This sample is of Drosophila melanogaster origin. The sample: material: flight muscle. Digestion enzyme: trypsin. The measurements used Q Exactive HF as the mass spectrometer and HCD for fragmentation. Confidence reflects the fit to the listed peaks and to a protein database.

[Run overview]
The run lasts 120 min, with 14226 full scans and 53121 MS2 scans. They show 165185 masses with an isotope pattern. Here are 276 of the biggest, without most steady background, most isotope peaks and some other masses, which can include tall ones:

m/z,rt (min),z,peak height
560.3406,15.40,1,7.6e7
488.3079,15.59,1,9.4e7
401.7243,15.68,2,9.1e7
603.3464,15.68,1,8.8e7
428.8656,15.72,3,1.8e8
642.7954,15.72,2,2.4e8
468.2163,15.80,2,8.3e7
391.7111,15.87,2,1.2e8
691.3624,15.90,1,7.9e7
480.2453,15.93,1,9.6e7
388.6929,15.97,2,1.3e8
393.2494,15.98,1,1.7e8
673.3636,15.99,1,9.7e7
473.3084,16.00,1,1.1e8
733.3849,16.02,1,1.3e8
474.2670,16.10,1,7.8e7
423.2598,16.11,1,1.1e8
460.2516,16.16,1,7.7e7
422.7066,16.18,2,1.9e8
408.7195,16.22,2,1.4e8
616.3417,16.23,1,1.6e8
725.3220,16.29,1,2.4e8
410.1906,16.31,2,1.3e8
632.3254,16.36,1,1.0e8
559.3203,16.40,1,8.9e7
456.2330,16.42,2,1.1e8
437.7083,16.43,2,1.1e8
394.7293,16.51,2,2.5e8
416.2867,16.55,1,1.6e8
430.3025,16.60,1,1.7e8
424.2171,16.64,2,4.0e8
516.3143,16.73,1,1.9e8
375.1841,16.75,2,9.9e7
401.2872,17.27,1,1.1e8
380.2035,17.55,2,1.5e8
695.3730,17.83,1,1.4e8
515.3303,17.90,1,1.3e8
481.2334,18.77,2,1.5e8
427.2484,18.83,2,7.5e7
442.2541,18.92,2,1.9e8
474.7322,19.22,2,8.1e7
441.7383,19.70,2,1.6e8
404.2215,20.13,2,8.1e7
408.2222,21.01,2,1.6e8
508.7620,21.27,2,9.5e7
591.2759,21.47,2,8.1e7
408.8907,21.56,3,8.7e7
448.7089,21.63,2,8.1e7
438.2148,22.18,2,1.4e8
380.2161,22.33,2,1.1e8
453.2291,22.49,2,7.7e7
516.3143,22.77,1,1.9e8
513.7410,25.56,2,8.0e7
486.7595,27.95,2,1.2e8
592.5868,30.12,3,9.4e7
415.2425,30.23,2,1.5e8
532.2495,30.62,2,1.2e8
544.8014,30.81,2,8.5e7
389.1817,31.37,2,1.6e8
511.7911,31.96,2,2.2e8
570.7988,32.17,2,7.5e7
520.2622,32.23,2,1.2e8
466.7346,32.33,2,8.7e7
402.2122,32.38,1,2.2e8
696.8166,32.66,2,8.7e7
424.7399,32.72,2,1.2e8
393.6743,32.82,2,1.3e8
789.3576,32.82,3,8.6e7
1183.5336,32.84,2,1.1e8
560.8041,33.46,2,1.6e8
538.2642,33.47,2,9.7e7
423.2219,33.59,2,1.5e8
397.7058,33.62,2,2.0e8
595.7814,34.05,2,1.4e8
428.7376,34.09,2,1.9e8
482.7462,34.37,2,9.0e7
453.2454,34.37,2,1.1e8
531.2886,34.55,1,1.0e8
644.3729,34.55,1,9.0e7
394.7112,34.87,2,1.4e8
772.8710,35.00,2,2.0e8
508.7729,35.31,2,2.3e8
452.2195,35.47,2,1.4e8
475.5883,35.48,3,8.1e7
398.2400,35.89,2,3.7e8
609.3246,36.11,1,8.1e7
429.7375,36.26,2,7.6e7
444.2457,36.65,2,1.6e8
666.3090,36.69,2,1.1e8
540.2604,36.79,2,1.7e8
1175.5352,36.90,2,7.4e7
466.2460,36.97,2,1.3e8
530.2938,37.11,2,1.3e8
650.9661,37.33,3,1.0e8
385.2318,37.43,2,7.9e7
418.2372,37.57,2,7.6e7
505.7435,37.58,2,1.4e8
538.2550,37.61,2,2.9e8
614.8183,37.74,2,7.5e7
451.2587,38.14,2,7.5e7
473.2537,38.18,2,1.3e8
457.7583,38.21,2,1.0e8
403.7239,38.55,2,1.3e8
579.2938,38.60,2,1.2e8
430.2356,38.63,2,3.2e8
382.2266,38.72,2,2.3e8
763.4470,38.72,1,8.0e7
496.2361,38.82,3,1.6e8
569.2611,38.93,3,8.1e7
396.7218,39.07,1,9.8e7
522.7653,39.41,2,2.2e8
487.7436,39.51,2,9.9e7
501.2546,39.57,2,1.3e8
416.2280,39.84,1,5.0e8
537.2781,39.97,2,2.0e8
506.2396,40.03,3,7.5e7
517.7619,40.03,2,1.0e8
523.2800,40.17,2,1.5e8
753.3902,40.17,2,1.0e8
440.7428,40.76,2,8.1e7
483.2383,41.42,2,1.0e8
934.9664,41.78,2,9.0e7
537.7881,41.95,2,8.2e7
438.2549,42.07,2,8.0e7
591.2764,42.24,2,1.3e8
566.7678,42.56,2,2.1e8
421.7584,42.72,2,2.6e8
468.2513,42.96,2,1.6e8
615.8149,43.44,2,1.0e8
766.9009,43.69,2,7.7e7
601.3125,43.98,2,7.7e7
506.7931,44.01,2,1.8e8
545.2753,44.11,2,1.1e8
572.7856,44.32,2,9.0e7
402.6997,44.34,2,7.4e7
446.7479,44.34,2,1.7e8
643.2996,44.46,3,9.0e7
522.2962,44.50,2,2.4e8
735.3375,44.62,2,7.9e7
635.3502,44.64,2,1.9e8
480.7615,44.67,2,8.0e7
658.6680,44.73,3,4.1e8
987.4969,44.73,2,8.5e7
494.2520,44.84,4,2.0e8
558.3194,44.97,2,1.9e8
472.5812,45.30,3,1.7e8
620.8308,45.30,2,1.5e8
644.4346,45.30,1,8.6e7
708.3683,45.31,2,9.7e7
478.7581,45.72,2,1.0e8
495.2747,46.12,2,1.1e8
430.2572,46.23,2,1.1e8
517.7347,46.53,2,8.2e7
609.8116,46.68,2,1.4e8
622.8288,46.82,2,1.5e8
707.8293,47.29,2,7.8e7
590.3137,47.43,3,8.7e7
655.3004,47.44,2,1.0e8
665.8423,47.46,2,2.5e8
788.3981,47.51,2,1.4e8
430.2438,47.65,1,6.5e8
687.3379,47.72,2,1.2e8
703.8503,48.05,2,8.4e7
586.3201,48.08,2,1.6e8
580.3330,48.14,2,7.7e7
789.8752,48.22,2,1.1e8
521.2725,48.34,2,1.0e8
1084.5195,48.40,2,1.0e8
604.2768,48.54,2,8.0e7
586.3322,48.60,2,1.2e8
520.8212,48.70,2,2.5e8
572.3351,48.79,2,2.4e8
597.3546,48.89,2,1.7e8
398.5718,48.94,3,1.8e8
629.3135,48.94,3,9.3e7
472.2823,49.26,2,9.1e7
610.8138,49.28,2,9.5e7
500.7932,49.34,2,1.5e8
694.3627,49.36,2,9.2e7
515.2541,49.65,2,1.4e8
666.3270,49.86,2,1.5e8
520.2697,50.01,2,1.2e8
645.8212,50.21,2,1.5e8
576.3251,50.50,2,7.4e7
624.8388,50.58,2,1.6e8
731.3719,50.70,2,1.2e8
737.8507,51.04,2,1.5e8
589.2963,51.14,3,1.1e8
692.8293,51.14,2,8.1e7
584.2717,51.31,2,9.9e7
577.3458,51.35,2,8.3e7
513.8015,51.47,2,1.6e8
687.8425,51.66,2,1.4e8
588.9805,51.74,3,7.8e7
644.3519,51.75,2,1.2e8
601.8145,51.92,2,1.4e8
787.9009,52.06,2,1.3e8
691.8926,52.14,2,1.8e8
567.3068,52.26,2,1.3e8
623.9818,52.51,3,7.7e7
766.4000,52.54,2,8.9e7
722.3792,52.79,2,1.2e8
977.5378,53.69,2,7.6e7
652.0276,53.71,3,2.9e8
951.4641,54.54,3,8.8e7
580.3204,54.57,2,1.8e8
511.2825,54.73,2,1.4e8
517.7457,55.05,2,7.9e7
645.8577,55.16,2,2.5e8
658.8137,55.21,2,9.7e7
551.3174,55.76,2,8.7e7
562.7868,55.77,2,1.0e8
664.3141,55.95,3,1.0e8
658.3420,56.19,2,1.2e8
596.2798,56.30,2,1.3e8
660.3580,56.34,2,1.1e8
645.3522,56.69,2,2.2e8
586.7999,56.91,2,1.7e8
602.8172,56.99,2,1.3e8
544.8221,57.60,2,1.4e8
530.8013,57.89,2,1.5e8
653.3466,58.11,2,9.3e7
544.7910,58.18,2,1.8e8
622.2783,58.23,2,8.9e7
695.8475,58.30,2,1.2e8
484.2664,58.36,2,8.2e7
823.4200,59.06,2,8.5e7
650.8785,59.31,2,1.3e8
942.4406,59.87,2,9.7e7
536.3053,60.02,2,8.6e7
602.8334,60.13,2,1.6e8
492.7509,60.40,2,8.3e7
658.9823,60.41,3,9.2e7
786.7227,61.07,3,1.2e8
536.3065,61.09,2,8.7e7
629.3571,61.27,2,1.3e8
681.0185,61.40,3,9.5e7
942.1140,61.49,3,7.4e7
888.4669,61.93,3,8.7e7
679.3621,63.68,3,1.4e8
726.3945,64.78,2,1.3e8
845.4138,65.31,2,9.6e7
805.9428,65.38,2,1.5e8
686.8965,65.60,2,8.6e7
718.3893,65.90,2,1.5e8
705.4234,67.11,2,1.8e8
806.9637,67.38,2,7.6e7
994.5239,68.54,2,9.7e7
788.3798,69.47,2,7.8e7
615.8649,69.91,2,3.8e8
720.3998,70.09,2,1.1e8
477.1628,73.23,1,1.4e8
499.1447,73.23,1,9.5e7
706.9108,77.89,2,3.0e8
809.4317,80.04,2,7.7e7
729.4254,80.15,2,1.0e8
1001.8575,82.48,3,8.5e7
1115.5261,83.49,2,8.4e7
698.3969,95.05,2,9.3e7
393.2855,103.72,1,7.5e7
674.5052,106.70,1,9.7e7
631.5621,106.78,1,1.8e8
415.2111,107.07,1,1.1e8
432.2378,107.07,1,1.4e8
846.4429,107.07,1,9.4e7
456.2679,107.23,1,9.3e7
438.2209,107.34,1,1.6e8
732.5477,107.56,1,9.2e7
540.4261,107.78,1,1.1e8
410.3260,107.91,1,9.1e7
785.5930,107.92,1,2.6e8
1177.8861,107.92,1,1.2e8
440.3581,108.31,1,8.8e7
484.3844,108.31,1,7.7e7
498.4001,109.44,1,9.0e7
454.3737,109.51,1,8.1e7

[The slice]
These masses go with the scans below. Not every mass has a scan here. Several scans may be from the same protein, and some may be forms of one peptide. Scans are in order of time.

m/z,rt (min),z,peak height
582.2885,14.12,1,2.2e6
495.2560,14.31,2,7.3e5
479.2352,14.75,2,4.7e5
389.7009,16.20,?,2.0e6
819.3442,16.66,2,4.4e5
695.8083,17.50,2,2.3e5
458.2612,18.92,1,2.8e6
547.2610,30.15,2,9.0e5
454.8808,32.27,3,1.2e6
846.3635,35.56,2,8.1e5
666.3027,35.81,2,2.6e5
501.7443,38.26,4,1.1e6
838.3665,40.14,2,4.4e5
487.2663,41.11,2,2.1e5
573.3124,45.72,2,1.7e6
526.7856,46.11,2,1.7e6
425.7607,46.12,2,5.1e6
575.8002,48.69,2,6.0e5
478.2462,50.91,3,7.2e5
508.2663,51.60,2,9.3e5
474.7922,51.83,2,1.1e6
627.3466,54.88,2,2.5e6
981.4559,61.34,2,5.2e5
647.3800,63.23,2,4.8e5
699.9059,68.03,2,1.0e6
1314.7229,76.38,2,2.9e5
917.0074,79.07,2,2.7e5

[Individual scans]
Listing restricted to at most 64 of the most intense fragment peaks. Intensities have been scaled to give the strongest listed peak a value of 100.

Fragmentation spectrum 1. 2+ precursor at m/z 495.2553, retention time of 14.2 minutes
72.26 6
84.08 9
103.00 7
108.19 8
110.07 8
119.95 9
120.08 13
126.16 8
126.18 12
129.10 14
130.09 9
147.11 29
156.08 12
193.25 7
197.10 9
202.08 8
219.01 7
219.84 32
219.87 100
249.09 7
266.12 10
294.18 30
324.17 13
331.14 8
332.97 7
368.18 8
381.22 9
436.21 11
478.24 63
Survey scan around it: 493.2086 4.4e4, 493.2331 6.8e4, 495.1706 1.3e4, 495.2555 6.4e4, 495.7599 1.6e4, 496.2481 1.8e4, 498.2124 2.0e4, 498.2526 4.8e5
Proposed peptides:
#1 SNIYFAFK (50%)
Protein: IP10440p (Dmel\CG12917, Q4V3G1), if the peptide is right
Ion assignments: 478.24 = b4, 294.18 = y2, 147.11 = y1, 129.10 = y1-H2O, 120.08 = Imm-F, 130.09 = y1-NH3, 84.08 = Imm-K-NH3, 202.08 = b2

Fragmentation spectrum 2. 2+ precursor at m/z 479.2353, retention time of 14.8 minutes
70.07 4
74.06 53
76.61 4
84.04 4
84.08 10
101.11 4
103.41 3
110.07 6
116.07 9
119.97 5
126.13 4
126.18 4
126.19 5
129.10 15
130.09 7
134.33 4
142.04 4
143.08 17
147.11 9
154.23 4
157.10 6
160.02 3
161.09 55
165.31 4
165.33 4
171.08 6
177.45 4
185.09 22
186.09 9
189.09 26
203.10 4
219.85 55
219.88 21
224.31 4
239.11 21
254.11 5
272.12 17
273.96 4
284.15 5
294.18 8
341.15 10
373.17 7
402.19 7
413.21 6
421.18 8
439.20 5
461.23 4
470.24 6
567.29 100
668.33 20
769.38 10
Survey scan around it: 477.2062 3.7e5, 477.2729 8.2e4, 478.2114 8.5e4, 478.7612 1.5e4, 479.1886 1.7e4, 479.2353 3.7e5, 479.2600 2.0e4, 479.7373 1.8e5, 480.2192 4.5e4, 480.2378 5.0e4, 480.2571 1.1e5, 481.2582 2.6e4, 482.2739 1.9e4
Proposed peptides:
#1 TSTTPGHEK (99%)
Protein: GTP cyclohydrolase 1 (Pu, P48596)
Ion assignments: 567.29 = y5, 161.09 = a2, 74.06 = a1, 189.09 = b2, 185.09 = int TT-H2O, 668.33 = y6, 272.12 = b3-H2O, 129.10 = y1-H2O, 84.08 = Imm-K-NH3, 769.38 = y7, 147.11 = y1, 421.18 = int PGHE, 130.09 = y1-NH3, 373.17 = b4-H2O, 110.07 = Imm-H, 470.24 = y4, 171.08 = b2-H2O, 413.21 = y3, 284.15 = y5^2, 70.07 = Imm-P, 84.04 = Imm-E-H2O, 203.10 = int TT, 101.11 = Imm-K

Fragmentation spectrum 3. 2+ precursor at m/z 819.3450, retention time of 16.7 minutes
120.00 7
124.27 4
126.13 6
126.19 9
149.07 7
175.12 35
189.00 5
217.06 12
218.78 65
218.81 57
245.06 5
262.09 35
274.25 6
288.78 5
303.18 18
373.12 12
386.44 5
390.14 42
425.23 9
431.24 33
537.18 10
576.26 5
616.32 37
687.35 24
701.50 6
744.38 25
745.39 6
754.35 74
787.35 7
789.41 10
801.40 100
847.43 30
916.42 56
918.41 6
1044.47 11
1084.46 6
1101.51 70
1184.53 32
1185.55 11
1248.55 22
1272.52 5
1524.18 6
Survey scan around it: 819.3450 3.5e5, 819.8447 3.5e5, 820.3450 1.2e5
Proposed peptides:
#1 M[Oxidation]NQM[Oxidation]GQDGGAGQQQR (99%)
Protein: RNA helicase (mahe, Q9W3M7)
Ion assignments: 801.40 = y8, 1101.51 = y11, 916.42 = y9, 390.14 = b3, 616.32 = y5, 262.09 = b2, 175.12 = y1, 431.24 = y3, 744.38 = y7, 687.35 = y6, 1248.55 = y12, 303.18 = y2, 373.12 = b3-NH3, 1044.47 = y10, 537.18 = b4, 245.06 = b2-NH3

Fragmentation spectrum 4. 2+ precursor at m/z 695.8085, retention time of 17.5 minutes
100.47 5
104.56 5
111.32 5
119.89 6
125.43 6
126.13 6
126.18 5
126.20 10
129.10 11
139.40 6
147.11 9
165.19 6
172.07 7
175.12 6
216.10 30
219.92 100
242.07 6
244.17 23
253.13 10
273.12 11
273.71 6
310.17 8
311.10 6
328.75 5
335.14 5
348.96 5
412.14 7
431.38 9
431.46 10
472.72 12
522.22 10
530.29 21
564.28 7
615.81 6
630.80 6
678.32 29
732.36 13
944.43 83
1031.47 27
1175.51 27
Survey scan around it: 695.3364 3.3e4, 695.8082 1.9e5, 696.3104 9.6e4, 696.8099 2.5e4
Proposed peptides:
#1 TNGSSPDSDGTQPK (99%)
Protein: GTP cyclohydrolase 1 (Pu, P48596)
Ion assignments: 944.43 = y9, 216.10 = b2, 1175.51 = y12, 1031.47 = y10, 244.17 = y2, 530.29 = y5, 732.36 = y7, 472.72 = y9^2, 129.10 = y1-H2O, 273.12 = b3, 147.11 = y1, 172.07 = int NG

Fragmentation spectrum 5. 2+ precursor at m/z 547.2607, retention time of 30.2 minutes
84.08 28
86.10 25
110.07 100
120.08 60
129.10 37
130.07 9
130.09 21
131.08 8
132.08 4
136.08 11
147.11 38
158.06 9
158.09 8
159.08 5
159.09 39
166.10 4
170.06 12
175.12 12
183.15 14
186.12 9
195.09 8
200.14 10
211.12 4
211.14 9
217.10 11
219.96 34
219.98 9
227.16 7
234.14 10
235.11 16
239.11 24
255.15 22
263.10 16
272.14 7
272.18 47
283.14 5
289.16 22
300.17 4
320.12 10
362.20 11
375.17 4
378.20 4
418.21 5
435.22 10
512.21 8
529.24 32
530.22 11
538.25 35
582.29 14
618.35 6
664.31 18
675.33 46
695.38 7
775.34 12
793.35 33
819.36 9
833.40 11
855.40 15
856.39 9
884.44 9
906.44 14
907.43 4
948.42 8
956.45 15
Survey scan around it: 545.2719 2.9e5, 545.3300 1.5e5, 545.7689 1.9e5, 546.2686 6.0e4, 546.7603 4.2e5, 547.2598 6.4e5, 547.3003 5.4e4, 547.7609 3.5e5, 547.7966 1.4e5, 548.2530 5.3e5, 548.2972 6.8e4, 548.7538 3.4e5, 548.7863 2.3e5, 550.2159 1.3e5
Proposed peptides:
#1 HTC[Carbamidomethyl]IFGGSSK (99%)
Protein: RNA helicase (mahe, Q9W3M7)
Ion assignments: 110.07 = Imm-H, 120.08 = Imm-F, 147.11 = y1, 129.10 = y1-H2O, 538.25 = precursor-H2O^2, 84.08 = Imm-K-NH3, 86.10 = Imm-L/I, 239.11 = b2, 130.09 = y1-NH3, 956.45 = y9, 855.40 = y8, 582.29 = y6, 234.14 = y2, 435.22 = y5, 695.38 = y7, 211.12 = a2, 378.20 = y4, 375.17 = int TC[Carbamidomethyl]I

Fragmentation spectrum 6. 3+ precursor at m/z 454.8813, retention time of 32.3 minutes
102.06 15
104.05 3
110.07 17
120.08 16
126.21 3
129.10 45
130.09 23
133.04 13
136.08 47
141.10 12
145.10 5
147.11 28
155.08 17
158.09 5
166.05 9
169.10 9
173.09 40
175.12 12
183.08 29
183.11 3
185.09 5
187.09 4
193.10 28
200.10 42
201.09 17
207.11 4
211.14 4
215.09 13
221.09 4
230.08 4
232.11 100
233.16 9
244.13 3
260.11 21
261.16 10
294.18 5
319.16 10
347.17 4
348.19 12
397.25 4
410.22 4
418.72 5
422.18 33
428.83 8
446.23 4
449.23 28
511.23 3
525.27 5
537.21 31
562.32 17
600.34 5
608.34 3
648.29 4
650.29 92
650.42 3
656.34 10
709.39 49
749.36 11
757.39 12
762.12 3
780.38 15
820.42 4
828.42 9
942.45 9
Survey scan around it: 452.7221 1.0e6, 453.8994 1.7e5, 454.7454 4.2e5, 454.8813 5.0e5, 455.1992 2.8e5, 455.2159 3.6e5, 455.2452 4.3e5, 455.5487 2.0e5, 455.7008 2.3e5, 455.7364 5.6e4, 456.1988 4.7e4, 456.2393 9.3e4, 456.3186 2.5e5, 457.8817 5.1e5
Proposed peptides:
#1 AEGYNATSIHGDK (99%)
Protein: RNA helicase (mahe, Q9W3M7)
Ion assignments: 136.08 = Imm-Y, 129.10 = y1-H2O, 173.09 = a2, 183.08 = b2-H2O, 147.11 = y1, 130.09 = y1-NH3, 201.09 = b2, 110.07 = Imm-H, 102.06 = Imm-E, 757.39 = y7, 656.34 = y6, 319.16 = y3, 828.42 = y8, 244.13 = y2-H2O

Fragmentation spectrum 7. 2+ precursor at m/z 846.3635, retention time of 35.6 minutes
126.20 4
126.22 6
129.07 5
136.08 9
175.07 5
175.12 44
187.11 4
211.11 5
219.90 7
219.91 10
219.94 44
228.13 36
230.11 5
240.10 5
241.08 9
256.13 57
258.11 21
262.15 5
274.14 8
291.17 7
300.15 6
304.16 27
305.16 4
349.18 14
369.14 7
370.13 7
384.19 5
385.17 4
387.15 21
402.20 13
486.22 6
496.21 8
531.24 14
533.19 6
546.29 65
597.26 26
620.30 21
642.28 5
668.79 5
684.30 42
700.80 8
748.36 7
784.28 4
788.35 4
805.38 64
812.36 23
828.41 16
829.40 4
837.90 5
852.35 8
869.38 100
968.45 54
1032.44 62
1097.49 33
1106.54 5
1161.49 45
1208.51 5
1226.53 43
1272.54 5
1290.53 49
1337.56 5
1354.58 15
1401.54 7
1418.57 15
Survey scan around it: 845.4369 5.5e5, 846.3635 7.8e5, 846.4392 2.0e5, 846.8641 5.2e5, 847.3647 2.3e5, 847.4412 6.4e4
Proposed peptides:
#1 SSVQEEYGQSTM[Oxidation]SSR (99%)
Protein: Tetraspanin (Tsp96F, A0A0B4KH03)
Ion assignments: 869.38 = y8, 805.38 = y8-CH4SO, 1032.44 = y9, 256.13 = b3-H2O, 968.45 = y9-CH4SO, 1290.53 = y11, 1161.49 = y10, 175.12 = y1, 1226.53 = y11-CH4SO, 684.30 = y6, 228.13 = int VQ, 1097.49 = y10-CH4SO, 597.26 = y5, 812.36 = y7, 258.11 = int QE, 387.15 = int QEE, 620.30 = y6-CH4SO, 1354.58 = y12-CH4SO, 1418.57 = y12, 349.18 = y3, 531.24 = b5, 402.20 = b4, 136.08 = Imm-Y, 496.21 = y4, 700.80 = y12-H2O^2, 852.35 = y8-NH3, 274.14 = b3, 369.14 = int QEE-H2O, 1401.54 = y12-NH3, 748.36 = y7-CH4SO, 486.22 = int VQEE, 262.15 = y2, 230.11 = int QE-CO, 175.07 = b2, 642.28 = b6-H2O, 240.10 = int QE-H2O, 384.19 = b4-H2O, 385.17 = b4-NH3, 187.11 = int SV

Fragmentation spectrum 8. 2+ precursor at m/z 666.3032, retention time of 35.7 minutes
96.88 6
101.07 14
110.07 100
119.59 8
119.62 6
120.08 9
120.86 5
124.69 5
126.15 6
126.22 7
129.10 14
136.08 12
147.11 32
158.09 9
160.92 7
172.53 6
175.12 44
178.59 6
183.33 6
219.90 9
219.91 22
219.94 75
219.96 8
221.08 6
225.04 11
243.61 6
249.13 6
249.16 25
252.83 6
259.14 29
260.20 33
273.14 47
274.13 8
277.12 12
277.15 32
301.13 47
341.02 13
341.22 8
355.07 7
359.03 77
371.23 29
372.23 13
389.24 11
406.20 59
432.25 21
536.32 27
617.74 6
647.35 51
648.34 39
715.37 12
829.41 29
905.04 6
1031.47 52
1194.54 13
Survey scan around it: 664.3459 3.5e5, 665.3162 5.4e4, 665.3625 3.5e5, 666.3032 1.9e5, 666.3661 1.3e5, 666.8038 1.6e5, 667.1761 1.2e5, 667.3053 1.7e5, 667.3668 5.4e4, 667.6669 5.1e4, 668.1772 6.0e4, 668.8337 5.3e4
Proposed peptides:
#1 HYSDNPADAVSR (99%)
Protein: NAD kinase 2, mitochondrial (Nadk2, A0A0B4KEG0)
Ion assignments: 110.07 = Imm-H, 1031.47 = y10, 301.13 = b2, 273.14 = a2, 175.12 = y1, 829.41 = y8, 432.25 = y4, 1194.54 = y11, 715.37 = y7, 136.08 = Imm-Y, 158.09 = y1-NH3

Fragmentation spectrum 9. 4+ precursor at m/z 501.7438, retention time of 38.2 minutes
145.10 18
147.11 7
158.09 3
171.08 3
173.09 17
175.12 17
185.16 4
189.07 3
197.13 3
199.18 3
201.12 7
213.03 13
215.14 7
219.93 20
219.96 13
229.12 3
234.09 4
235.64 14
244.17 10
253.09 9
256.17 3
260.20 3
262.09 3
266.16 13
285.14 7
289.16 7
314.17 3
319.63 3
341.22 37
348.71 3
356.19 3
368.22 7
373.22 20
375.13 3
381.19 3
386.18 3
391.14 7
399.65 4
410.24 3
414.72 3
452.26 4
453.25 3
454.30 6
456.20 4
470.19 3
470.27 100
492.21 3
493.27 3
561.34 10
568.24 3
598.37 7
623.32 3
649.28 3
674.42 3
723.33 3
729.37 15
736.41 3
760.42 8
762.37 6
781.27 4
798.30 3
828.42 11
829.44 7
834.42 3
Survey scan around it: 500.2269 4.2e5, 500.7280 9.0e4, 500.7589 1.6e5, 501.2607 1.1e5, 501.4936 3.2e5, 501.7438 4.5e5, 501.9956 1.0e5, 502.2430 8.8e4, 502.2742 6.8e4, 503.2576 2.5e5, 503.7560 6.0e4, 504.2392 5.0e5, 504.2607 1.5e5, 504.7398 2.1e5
Proposed peptides:
#1 C[Carbamidomethyl]TFHHDLELDHKPPTR via the M+1 peak (99%)
Protein: GTP cyclohydrolase 1 (Pu, P48596)
Ion assignments: 470.27 = y4, 373.22 = y3, 175.12 = y1, 235.64 = y4^2, 266.16 = int HK, 253.09 = int HD, 368.22 = y6^2, 201.12 = int DL-CO, 598.37 = y5, 285.14 = int FH, 391.14 = b3-H2O, 399.65 = b6^2, 234.09 = a2, 452.26 = y4-H2O, 456.20 = b7^2, 356.19 = y3-NH3, 453.25 = y4-NH3, 262.09 = b2, 798.30 = b6, 386.18 = int TFH, 158.09 = y1-NH3, 229.12 = int DL, 381.19 = int DHK

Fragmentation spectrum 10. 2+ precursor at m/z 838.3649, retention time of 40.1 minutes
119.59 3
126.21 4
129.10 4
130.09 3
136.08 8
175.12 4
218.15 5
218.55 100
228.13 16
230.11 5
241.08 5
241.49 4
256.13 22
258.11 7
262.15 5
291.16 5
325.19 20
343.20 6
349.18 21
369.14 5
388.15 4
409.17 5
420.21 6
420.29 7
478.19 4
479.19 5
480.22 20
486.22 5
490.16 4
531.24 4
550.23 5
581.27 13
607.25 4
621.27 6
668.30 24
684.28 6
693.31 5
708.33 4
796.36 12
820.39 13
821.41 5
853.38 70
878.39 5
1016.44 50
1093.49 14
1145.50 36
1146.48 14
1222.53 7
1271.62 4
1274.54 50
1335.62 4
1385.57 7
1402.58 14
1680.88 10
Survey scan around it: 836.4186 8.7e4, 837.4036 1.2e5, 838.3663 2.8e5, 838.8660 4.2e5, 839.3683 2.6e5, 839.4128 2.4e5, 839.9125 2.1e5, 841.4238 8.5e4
Compared with scan 7, this peptide measures about 16.00 Da lighter. Shared peaks include that scan's b5, y1, y2 and y3. Moved by the same mass: scan 7's y4 to 480.22, y5 to 581.27, y6 to 668.30, y7 to 796.36, y8 to 853.38.
Proposed peptides:
#1 SSVQEEYGQSTMSSR (99%)
Protein: Tetraspanin (Tsp96F, A0A0B4KH03)
Ion assignments: 853.38 = y8, 1016.44 = y9, 1274.54 = y11, 1145.50 = y10, 668.30 = y6, 256.13 = b3-H2O, 349.18 = y3, 480.22 = y4, 228.13 = int VQ, 1402.58 = y12, 581.27 = y5, 796.36 = y7, 136.08 = Imm-Y, 1385.57 = y12-NH3, 258.11 = int QE, 486.22 = int VQEE, 230.11 = int QE-CO, 262.15 = y2, 531.24 = b5, 175.12 = y1

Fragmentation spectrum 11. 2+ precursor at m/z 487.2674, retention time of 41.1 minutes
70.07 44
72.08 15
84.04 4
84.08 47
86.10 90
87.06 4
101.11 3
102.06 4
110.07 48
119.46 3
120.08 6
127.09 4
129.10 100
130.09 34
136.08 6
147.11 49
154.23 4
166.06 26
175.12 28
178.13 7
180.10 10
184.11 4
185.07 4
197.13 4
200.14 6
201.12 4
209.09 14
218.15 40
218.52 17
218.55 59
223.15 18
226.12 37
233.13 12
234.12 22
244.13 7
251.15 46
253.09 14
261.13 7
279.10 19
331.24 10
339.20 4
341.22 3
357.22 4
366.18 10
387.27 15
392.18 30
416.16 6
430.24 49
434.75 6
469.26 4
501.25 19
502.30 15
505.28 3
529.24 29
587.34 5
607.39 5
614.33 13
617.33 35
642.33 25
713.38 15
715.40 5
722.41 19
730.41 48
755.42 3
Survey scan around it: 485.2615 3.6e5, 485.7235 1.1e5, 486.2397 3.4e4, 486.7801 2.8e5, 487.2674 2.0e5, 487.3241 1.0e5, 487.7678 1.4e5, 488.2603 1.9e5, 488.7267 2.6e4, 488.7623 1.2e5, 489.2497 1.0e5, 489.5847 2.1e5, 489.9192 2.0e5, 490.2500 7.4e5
Proposed peptides:
#1 DKLDDIVR (99%)
Protein: Tetraspanin (Tsp96F, A0A0B4KH03)
Ion assignments: 86.10 = Imm-L/I, 730.41 = y6, 84.08 = Imm-K-NH3, 226.12 = b2-H2O, 617.33 = y5, 175.12 = y1, 713.38 = y6-NH3, 502.30 = y4, 72.08 = Imm-V, 387.27 = y3, 244.13 = b2, 339.20 = b3-H2O, 357.22 = b3, 101.11 = Imm-K
Apparently also in the isolation window: LHDYLIAK/2 at m/z 486.78, with 147.11 = y1, 218.15 = y2, 251.15 = b2, 331.24 = y3, 366.18 = b3, 529.24 = b4, 642.33 = b5, 722.41 = y6

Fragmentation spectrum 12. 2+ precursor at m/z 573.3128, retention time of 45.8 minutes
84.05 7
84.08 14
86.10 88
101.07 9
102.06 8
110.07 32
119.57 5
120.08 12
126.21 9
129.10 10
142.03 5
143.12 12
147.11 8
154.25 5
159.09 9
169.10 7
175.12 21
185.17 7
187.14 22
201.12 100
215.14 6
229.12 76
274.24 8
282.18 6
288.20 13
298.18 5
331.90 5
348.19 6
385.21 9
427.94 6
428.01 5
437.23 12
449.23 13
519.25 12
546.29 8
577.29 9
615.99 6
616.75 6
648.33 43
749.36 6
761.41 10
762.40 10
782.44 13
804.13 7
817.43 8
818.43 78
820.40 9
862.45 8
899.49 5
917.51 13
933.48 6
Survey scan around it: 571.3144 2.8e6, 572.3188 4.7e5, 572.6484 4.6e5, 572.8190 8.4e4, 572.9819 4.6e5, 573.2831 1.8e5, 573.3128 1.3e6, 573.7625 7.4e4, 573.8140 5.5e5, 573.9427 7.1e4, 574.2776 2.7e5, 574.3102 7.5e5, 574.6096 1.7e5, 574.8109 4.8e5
Proposed peptides:
#1 DLVGIAQTGSGK (99%)
Protein: RNA helicase (mahe, Q9W3M7)
Ion assignments: 201.12 = a2, 86.10 = Imm-L/I, 818.43 = y9, 229.12 = b2, 648.33 = y7, 84.08 = Imm-K-NH3, 917.51 = y10, 449.23 = y5, 129.10 = y1-H2O, 761.41 = y8, 577.29 = y6, 385.21 = b4, 101.07 = Imm-Q, 147.11 = y1, 84.05 = Imm-Q-NH3, 348.19 = y4, 899.49 = y10-H2O

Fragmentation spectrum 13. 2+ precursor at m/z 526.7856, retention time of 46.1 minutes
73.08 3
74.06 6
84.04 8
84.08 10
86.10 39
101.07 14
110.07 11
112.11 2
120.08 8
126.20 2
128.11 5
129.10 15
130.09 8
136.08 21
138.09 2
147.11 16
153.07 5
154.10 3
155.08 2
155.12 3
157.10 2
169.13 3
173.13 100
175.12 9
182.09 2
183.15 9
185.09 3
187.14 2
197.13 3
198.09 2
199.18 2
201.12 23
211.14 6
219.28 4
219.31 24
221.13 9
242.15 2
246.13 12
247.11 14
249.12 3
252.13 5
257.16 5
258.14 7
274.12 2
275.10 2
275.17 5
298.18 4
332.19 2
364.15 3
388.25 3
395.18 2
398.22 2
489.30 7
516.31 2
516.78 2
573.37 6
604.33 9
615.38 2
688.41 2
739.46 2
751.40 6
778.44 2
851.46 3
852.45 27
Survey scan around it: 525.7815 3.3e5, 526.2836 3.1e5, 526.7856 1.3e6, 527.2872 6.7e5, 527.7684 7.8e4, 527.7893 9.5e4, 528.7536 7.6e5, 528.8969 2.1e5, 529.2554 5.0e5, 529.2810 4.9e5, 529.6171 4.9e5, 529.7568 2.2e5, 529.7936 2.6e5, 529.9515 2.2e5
Proposed peptides:
#1 TVTFDTLQK (99%)
Protein: Tetraspanin (Tsp96F, A0A0B4KH03)
Ion assignments: 173.13 = a2, 86.10 = Imm-L/I, 852.45 = y7, 201.12 = b2, 147.11 = y1, 129.10 = y1-H2O, 101.07 = Imm-Q, 84.08 = Imm-K-NH3, 221.13 = int TF-CO, 604.33 = y5, 130.09 = y1-NH3, 84.04 = Imm-Q-NH3, 120.08 = Imm-F, 258.14 = y2-NH3, 489.30 = y4, 751.40 = y6, 74.06 = a1, 275.17 = y2, 257.16 = y2-H2O, 249.12 = int TF, 388.25 = y3, 364.15 = int TFD, 242.15 = int LQ

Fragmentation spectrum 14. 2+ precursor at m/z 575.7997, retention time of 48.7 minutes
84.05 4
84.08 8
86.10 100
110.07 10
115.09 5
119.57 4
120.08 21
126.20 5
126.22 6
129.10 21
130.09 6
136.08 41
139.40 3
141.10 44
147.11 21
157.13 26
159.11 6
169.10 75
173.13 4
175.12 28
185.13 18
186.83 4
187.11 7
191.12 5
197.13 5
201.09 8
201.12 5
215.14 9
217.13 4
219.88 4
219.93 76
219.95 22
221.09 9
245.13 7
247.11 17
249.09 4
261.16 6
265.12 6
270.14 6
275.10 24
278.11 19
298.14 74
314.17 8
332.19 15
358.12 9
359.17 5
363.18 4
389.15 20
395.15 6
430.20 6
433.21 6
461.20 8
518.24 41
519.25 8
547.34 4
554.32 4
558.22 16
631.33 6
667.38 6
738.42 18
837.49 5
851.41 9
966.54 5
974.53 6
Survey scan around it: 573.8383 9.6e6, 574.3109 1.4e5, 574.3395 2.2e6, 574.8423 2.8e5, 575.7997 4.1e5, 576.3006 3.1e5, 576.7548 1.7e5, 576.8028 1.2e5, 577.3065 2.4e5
Proposed peptides:
#1 VSIGYLPC[Carbamidomethyl]NK (99%)
Protein: GTP cyclohydrolase 1 (Pu, P48596)
Ion assignments: 86.10 = Imm-L/I, 169.10 = b2-H2O, 518.24 = y4, 136.08 = Imm-Y, 129.10 = y1-H2O, 147.11 = y1, 851.41 = y7, 84.08 = Imm-K-NH3, 187.11 = b2, 159.11 = a2, 631.33 = y5, 130.09 = y1-NH3, 261.16 = y2
Apparently also in the isolation window: ALEVAIEHIR/2 at m/z 575.83, with 175.12 = y1, 185.13 = b2, 314.17 = b3, 667.38 = y5, 738.42 = y6, 966.54 = y8

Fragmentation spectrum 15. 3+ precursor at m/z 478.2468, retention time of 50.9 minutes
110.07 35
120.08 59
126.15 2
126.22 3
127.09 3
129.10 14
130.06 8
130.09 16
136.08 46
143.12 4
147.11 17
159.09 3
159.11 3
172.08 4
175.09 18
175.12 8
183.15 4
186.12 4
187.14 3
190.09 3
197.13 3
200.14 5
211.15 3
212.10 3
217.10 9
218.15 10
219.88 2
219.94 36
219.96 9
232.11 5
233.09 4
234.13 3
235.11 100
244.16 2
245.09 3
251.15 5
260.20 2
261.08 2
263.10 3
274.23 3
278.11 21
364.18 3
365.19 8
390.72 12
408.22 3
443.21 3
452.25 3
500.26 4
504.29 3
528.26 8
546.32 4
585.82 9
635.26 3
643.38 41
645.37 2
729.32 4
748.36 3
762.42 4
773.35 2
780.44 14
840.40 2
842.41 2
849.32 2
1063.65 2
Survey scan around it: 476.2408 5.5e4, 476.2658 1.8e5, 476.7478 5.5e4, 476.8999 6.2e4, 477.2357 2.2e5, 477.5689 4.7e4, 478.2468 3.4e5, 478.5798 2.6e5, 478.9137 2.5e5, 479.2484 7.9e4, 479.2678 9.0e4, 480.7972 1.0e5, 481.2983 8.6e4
Proposed peptides:
#1 DFYNIHPNTLAK (99%)
Protein: RNA helicase (mahe, Q9W3M7)
Ion assignments: 235.11 = a2, 120.08 = Imm-F, 136.08 = Imm-Y, 643.38 = y6, 110.07 = Imm-H, 278.11 = int YN, 147.11 = y1, 130.09 = y1-NH3, 129.10 = y1-H2O, 780.44 = y7, 390.72 = y7^2, 218.15 = y2, 585.82 = y10^2, 528.26 = int YNIH, 365.19 = int NIH, 200.14 = y2-H2O, 251.15 = int IH, 762.42 = y7-H2O, 546.32 = y5, 504.29 = y9^2, 263.10 = b2, 212.10 = int PN, 245.09 = b2-H2O

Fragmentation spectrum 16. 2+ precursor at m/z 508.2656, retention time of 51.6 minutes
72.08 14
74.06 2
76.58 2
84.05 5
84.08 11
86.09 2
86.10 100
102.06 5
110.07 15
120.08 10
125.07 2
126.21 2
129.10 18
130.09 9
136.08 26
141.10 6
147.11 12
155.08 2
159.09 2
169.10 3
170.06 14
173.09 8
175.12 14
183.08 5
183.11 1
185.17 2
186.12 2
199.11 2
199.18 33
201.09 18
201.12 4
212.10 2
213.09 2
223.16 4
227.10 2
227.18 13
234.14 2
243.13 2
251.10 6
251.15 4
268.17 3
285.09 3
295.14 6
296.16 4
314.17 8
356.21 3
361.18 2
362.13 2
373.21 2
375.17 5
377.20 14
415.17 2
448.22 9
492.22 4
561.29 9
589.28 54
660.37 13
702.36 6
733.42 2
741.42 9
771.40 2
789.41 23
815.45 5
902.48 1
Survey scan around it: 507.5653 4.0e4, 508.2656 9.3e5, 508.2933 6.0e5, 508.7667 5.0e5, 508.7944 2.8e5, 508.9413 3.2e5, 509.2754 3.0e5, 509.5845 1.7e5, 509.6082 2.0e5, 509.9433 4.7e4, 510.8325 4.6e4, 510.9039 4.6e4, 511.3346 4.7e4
Proposed peptides:
#1 EALLPDMAR (99%)
Protein: GTP cyclohydrolase 1 (Pu, P48596)
Ion assignments: 86.10 = Imm-L/I, 589.28 = y5, 201.09 = b2, 175.12 = y1, 377.20 = y3, 173.09 = a2, 314.17 = b3, 702.36 = y6, 295.14 = y5^2, 84.05 = Imm-E-H2O, 102.06 = a1, 183.08 = b2-H2O, 815.45 = y7, 492.22 = y4, 296.16 = b3-H2O, 213.09 = int PD
Apparently also in the isolation window: LLEVLSGER/2 at m/z 508.29, with 227.18 = b2, 361.18 = y3, 448.22 = y4, 660.37 = y6, 789.41 = y7

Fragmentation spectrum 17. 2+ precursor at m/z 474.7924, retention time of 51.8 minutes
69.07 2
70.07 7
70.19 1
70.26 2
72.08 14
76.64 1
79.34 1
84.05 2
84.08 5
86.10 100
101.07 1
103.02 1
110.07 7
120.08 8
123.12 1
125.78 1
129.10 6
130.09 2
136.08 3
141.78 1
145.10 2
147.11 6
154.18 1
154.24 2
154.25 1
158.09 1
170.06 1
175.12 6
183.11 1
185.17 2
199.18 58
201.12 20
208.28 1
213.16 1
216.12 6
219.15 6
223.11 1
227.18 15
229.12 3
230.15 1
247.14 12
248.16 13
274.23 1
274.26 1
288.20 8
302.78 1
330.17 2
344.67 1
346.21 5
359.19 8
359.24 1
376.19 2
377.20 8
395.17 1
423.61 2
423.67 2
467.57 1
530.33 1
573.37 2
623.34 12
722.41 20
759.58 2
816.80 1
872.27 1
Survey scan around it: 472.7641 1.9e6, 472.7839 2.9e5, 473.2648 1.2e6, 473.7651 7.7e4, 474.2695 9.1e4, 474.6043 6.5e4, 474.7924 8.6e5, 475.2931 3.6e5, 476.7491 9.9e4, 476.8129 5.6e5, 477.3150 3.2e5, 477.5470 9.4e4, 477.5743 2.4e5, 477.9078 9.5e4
Proposed peptides:
#1 IIVFVETK (99%)
Protein: RNA helicase (mahe, Q9W3M7)
Ion assignments: 86.10 = Imm-L/I, 199.18 = a2, 201.12 = int VE-CO, 722.41 = y6, 227.18 = b2, 72.08 = Imm-V, 248.16 = y2, 247.14 = int VF, 623.34 = y5, 120.08 = Imm-F, 377.20 = y3, 359.19 = y3-H2O, 219.15 = int VF-CO, 147.11 = y1, 129.10 = y1-H2O, 84.08 = Imm-K-NH3, 346.21 = int VFV, 229.12 = int VE, 84.05 = Imm-E-H2O, 376.19 = int FVE, 130.09 = y1-NH3, 330.17 = int VET, 185.17 = int IV-CO, 213.16 = int IV, 230.15 = y2-H2O

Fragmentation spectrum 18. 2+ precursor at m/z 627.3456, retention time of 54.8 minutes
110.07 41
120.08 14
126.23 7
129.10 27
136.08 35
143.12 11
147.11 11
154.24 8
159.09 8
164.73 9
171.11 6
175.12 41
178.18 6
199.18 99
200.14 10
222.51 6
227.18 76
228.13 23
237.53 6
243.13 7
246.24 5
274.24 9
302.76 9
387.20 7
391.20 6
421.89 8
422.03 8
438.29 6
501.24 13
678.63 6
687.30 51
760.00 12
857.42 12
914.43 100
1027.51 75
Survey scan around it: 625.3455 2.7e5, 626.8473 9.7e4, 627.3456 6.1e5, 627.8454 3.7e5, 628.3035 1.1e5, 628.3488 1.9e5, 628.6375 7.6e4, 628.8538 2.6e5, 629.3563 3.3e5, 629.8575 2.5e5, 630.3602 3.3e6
Proposed peptides:
#1 LLLGGLGENPDR (99%)
Protein: GTP cyclohydrolase 1 (Pu, P48596)
Ion assignments: 914.43 = y9, 199.18 = a2, 227.18 = b2, 1027.51 = y10, 687.30 = y6, 175.12 = y1, 228.13 = int LGG, 501.24 = y4, 857.42 = y8, 143.12 = int LG-CO, 387.20 = y3, 171.11 = int LG

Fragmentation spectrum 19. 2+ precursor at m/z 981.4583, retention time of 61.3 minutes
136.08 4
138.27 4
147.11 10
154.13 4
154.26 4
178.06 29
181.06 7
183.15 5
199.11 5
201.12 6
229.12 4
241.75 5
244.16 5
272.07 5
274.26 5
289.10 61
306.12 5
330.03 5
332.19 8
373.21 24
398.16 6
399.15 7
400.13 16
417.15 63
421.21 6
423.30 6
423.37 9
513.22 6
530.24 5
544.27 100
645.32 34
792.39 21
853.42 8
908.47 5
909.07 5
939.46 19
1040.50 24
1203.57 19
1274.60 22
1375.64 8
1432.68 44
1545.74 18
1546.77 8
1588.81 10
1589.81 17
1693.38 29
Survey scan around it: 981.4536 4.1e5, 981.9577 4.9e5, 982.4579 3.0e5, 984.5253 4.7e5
Proposed peptides:
#1 C[Carbamidomethyl]QQLGTAYTFFTPDNAK (99%)
Protein: RNA helicase (mahe, Q9W3M7)
Ion assignments: 544.27 = y5, 417.15 = b3, 289.10 = b2, 1432.68 = y13, 645.32 = y6, 1040.50 = y9, 1274.60 = y11, 792.39 = y7, 939.46 = y8, 1203.57 = y10, 1545.74 = y14, 400.13 = b3-NH3, 147.11 = y1, 1375.64 = y12, 332.19 = y3, 399.15 = b3-H2O, 398.16 = int PDNA, 513.22 = b4-NH3, 201.12 = y2-NH3, 530.24 = b4, 272.07 = b2-NH3, 199.11 = int TP, 136.08 = Imm-Y

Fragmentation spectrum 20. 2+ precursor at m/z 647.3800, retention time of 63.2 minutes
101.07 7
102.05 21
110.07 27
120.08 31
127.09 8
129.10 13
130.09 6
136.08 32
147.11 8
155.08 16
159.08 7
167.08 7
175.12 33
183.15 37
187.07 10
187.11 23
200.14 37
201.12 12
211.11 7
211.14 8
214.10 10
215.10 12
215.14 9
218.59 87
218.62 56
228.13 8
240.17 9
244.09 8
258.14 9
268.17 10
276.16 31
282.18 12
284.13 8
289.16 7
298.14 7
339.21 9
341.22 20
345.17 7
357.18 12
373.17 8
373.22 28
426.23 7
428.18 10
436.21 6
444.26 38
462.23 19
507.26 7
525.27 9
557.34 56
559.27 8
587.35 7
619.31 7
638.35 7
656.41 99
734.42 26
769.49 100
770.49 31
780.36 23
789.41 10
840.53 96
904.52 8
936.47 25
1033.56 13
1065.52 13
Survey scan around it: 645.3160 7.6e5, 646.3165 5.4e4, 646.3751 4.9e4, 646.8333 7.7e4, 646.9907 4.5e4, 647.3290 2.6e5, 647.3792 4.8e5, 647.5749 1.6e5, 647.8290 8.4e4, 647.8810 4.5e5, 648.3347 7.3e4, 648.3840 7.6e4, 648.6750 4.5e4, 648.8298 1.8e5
Proposed peptides:
#1 GEGPIALVLAPTR (99%)
Protein: RNA helicase (mahe, Q9W3M7)
Ion assignments: 769.49 = y7, 656.41 = y6, 840.53 = y8, 557.34 = y5, 444.26 = y4, 175.12 = y1, 276.16 = y2, 373.22 = y3, 102.05 = Imm-E, 282.18 = int PIA, 268.17 = int GPI, 187.07 = b2, 525.27 = b6, 284.13 = int EGP, 244.09 = b3, 159.08 = a2, 507.26 = b6-H2O, 638.35 = b7, 436.21 = b5-H2O

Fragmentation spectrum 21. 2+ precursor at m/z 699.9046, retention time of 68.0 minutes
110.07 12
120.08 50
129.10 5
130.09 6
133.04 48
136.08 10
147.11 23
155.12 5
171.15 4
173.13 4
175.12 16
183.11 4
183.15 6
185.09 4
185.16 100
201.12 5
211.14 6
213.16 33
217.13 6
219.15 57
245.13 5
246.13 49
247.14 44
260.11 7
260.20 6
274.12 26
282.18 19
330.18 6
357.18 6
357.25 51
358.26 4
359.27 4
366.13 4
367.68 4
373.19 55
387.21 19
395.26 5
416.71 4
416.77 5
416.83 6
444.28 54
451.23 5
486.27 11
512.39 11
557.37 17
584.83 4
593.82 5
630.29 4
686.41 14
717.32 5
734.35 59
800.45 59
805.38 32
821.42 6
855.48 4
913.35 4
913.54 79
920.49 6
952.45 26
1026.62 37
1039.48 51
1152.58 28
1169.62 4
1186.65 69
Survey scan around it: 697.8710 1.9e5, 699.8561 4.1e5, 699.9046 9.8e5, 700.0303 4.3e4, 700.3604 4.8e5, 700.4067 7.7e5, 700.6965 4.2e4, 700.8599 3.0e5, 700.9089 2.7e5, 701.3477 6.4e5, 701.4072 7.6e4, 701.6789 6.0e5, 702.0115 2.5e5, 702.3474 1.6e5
Proposed peptides:
#1 LVC[Carbamidomethyl]LLNEISPIK (99%)
Protein: RNA helicase (mahe, Q9W3M7)
Ion assignments: 185.16 = a2, 913.54 = y8, 1186.65 = y10, 800.45 = y7, 373.19 = b3, 444.28 = y4, 357.25 = y3, 246.13 = int C[Carbamidomethyl]L-CO, 133.04 = Imm-C(cam), 1026.62 = y9, 213.16 = b2, 274.12 = int C[Carbamidomethyl]L, 147.11 = y1, 387.21 = int C[Carbamidomethyl]LL, 557.37 = y5, 686.41 = y6, 486.27 = b4, 260.11 = int VC[Carbamidomethyl], 130.09 = y1-NH3, 183.15 = int PI-CO, 357.18 = int LNE, 211.14 = int PI, 260.20 = y2, 129.10 = y1-H2O, 201.12 = int IS, 173.13 = int IS-CO, 1169.62 = y10-NH3, 584.83 = y10-H2O^2, 183.11 = int IS-H2O, 185.09 = int SP

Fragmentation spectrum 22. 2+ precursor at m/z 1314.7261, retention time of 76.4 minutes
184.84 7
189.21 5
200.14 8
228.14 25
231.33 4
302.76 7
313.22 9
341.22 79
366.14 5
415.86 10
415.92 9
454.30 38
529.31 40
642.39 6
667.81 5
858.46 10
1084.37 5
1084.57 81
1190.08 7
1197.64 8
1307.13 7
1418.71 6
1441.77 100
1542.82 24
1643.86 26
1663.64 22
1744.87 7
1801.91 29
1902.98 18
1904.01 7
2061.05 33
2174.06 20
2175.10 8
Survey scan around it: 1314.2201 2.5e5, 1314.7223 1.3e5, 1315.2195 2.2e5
Proposed peptides:
#1 NLLIIGTTGTTTPFLPESELPVSAR via the M+1 peak (99%)
Protein: AT13091p (rngo, Q9VXF9)
Ion assignments: 1441.77 = y13, 1084.57 = y10, 341.22 = b3, 529.31 = y5, 454.30 = b4, 2061.05 = y20, 1801.91 = y17, 1643.86 = y15, 228.14 = b2, 1542.82 = y14, 1902.98 = y18, 858.46 = y8, 313.22 = a3, 200.14 = a2, 1197.64 = y11, 642.39 = y6

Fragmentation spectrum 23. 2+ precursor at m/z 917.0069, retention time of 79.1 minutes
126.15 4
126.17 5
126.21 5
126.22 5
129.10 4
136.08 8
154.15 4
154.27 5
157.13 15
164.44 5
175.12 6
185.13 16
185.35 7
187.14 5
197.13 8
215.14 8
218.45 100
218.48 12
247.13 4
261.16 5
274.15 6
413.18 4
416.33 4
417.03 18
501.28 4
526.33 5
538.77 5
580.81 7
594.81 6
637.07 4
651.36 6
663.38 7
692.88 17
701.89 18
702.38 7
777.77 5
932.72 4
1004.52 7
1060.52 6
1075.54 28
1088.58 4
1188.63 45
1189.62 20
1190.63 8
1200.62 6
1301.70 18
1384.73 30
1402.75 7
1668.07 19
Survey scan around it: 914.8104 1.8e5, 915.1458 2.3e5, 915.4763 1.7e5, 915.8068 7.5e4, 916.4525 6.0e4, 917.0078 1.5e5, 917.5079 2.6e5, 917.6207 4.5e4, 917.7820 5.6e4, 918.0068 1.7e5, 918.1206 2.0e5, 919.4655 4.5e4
Proposed peptides:
#1 ALLEVHPEDALLTIALD (99%)
Protein: NAD kinase 2, mitochondrial (Nadk2, A0A0B4KEG0)
Ion assignments: 1188.63 = b11, 1384.73 = b13-H2O, 1075.54 = b10, 1301.70 = b12, 701.89 = b13^2, 692.88 = b13-H2O^2, 185.13 = b2, 157.13 = a2, 215.14 = int LT, 197.13 = int LT-H2O, 1004.52 = b9, 1402.75 = b13, 663.38 = b6, 594.81 = b11^2, 651.36 = b12^2, 526.33 = b5, 187.14 = int LT-CO, 247.13 = y2

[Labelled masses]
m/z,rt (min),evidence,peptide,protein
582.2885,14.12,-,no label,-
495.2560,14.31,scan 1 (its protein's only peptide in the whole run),SNIYFAFK (uncertain),"IP10440p (Q4V3G1), if the peptide is right (rests on one peptide)"
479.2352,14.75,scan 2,TSTTPGHEK,Pu
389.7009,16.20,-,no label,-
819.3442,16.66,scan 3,M[Oxidation]NQM[Oxidation]GQDGGAGQQQR,mahe
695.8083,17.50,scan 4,TNGSSPDSDGTQPK,Pu
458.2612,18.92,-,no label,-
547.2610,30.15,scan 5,HTC[Carbamidomethyl]IFGGSSK,mahe
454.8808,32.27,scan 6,AEGYNATSIHGDK,mahe
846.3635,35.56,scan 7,SSVQEEYGQSTM[Oxidation]SSR,Tsp96F
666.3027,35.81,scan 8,HYSDNPADAVSR,Nadk2
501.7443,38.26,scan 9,C[Carbamidomethyl]TFHHDLELDHKPPTR via the M+1 peak,Pu
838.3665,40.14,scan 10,SSVQEEYGQSTMSSR,Tsp96F
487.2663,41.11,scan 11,DKLDDIVR,Tsp96F
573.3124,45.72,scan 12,DLVGIAQTGSGK,mahe
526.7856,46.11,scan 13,TVTFDTLQK,Tsp96F
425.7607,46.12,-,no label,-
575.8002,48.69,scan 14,VSIGYLPC[Carbamidomethyl]NK,Pu
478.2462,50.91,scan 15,DFYNIHPNTLAK,mahe
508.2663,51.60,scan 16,EALLPDMAR,Pu
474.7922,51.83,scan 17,IIVFVETK,mahe
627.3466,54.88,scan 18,LLLGGLGENPDR,Pu
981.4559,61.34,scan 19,C[Carbamidomethyl]QQLGTAYTFFTPDNAK,mahe
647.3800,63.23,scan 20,GEGPIALVLAPTR,mahe
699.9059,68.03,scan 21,LVC[Carbamidomethyl]LLNEISPIK,mahe
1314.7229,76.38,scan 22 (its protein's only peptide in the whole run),NLLIIGTTGTTTPFLPESELPVSAR via the M+1 peak,rngo (rests on one peptide)
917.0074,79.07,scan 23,ALLEVHPEDALLTIALD,Nadk2

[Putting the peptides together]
- Scans 2, 4, 9, 14, 16 and 18: 6 peptides of GTP cyclohydrolase 1 (Pu, P48596). These scans cover residues 93-106, 113-146, 150-161 and 225-234 of its 324 residues.
- Scans 3, 5, 6, 12, 15, 17, 19, 20 and 21: 9 peptides of RNA helicase (mahe, Q9W3M7). These scans cover residues 200-211, 276-287, 308-320, 343-352, 474-485, 494-501, 513-525, 585-601 and 710-724 of its 945 residues.
- Scans 7, 10, 11 and 13: 3 peptides of Tetraspanin (Tsp96F, A0A0B4KH03). These scans cover residues 111-118 and 123-146 of its 284 residues.
- Scans 8 and 23: 2 peptides of NAD kinase 2, mitochondrial (Nadk2, A0A0B4KEG0). These scans cover residues 162-173 and 397-413 of its 413 residues.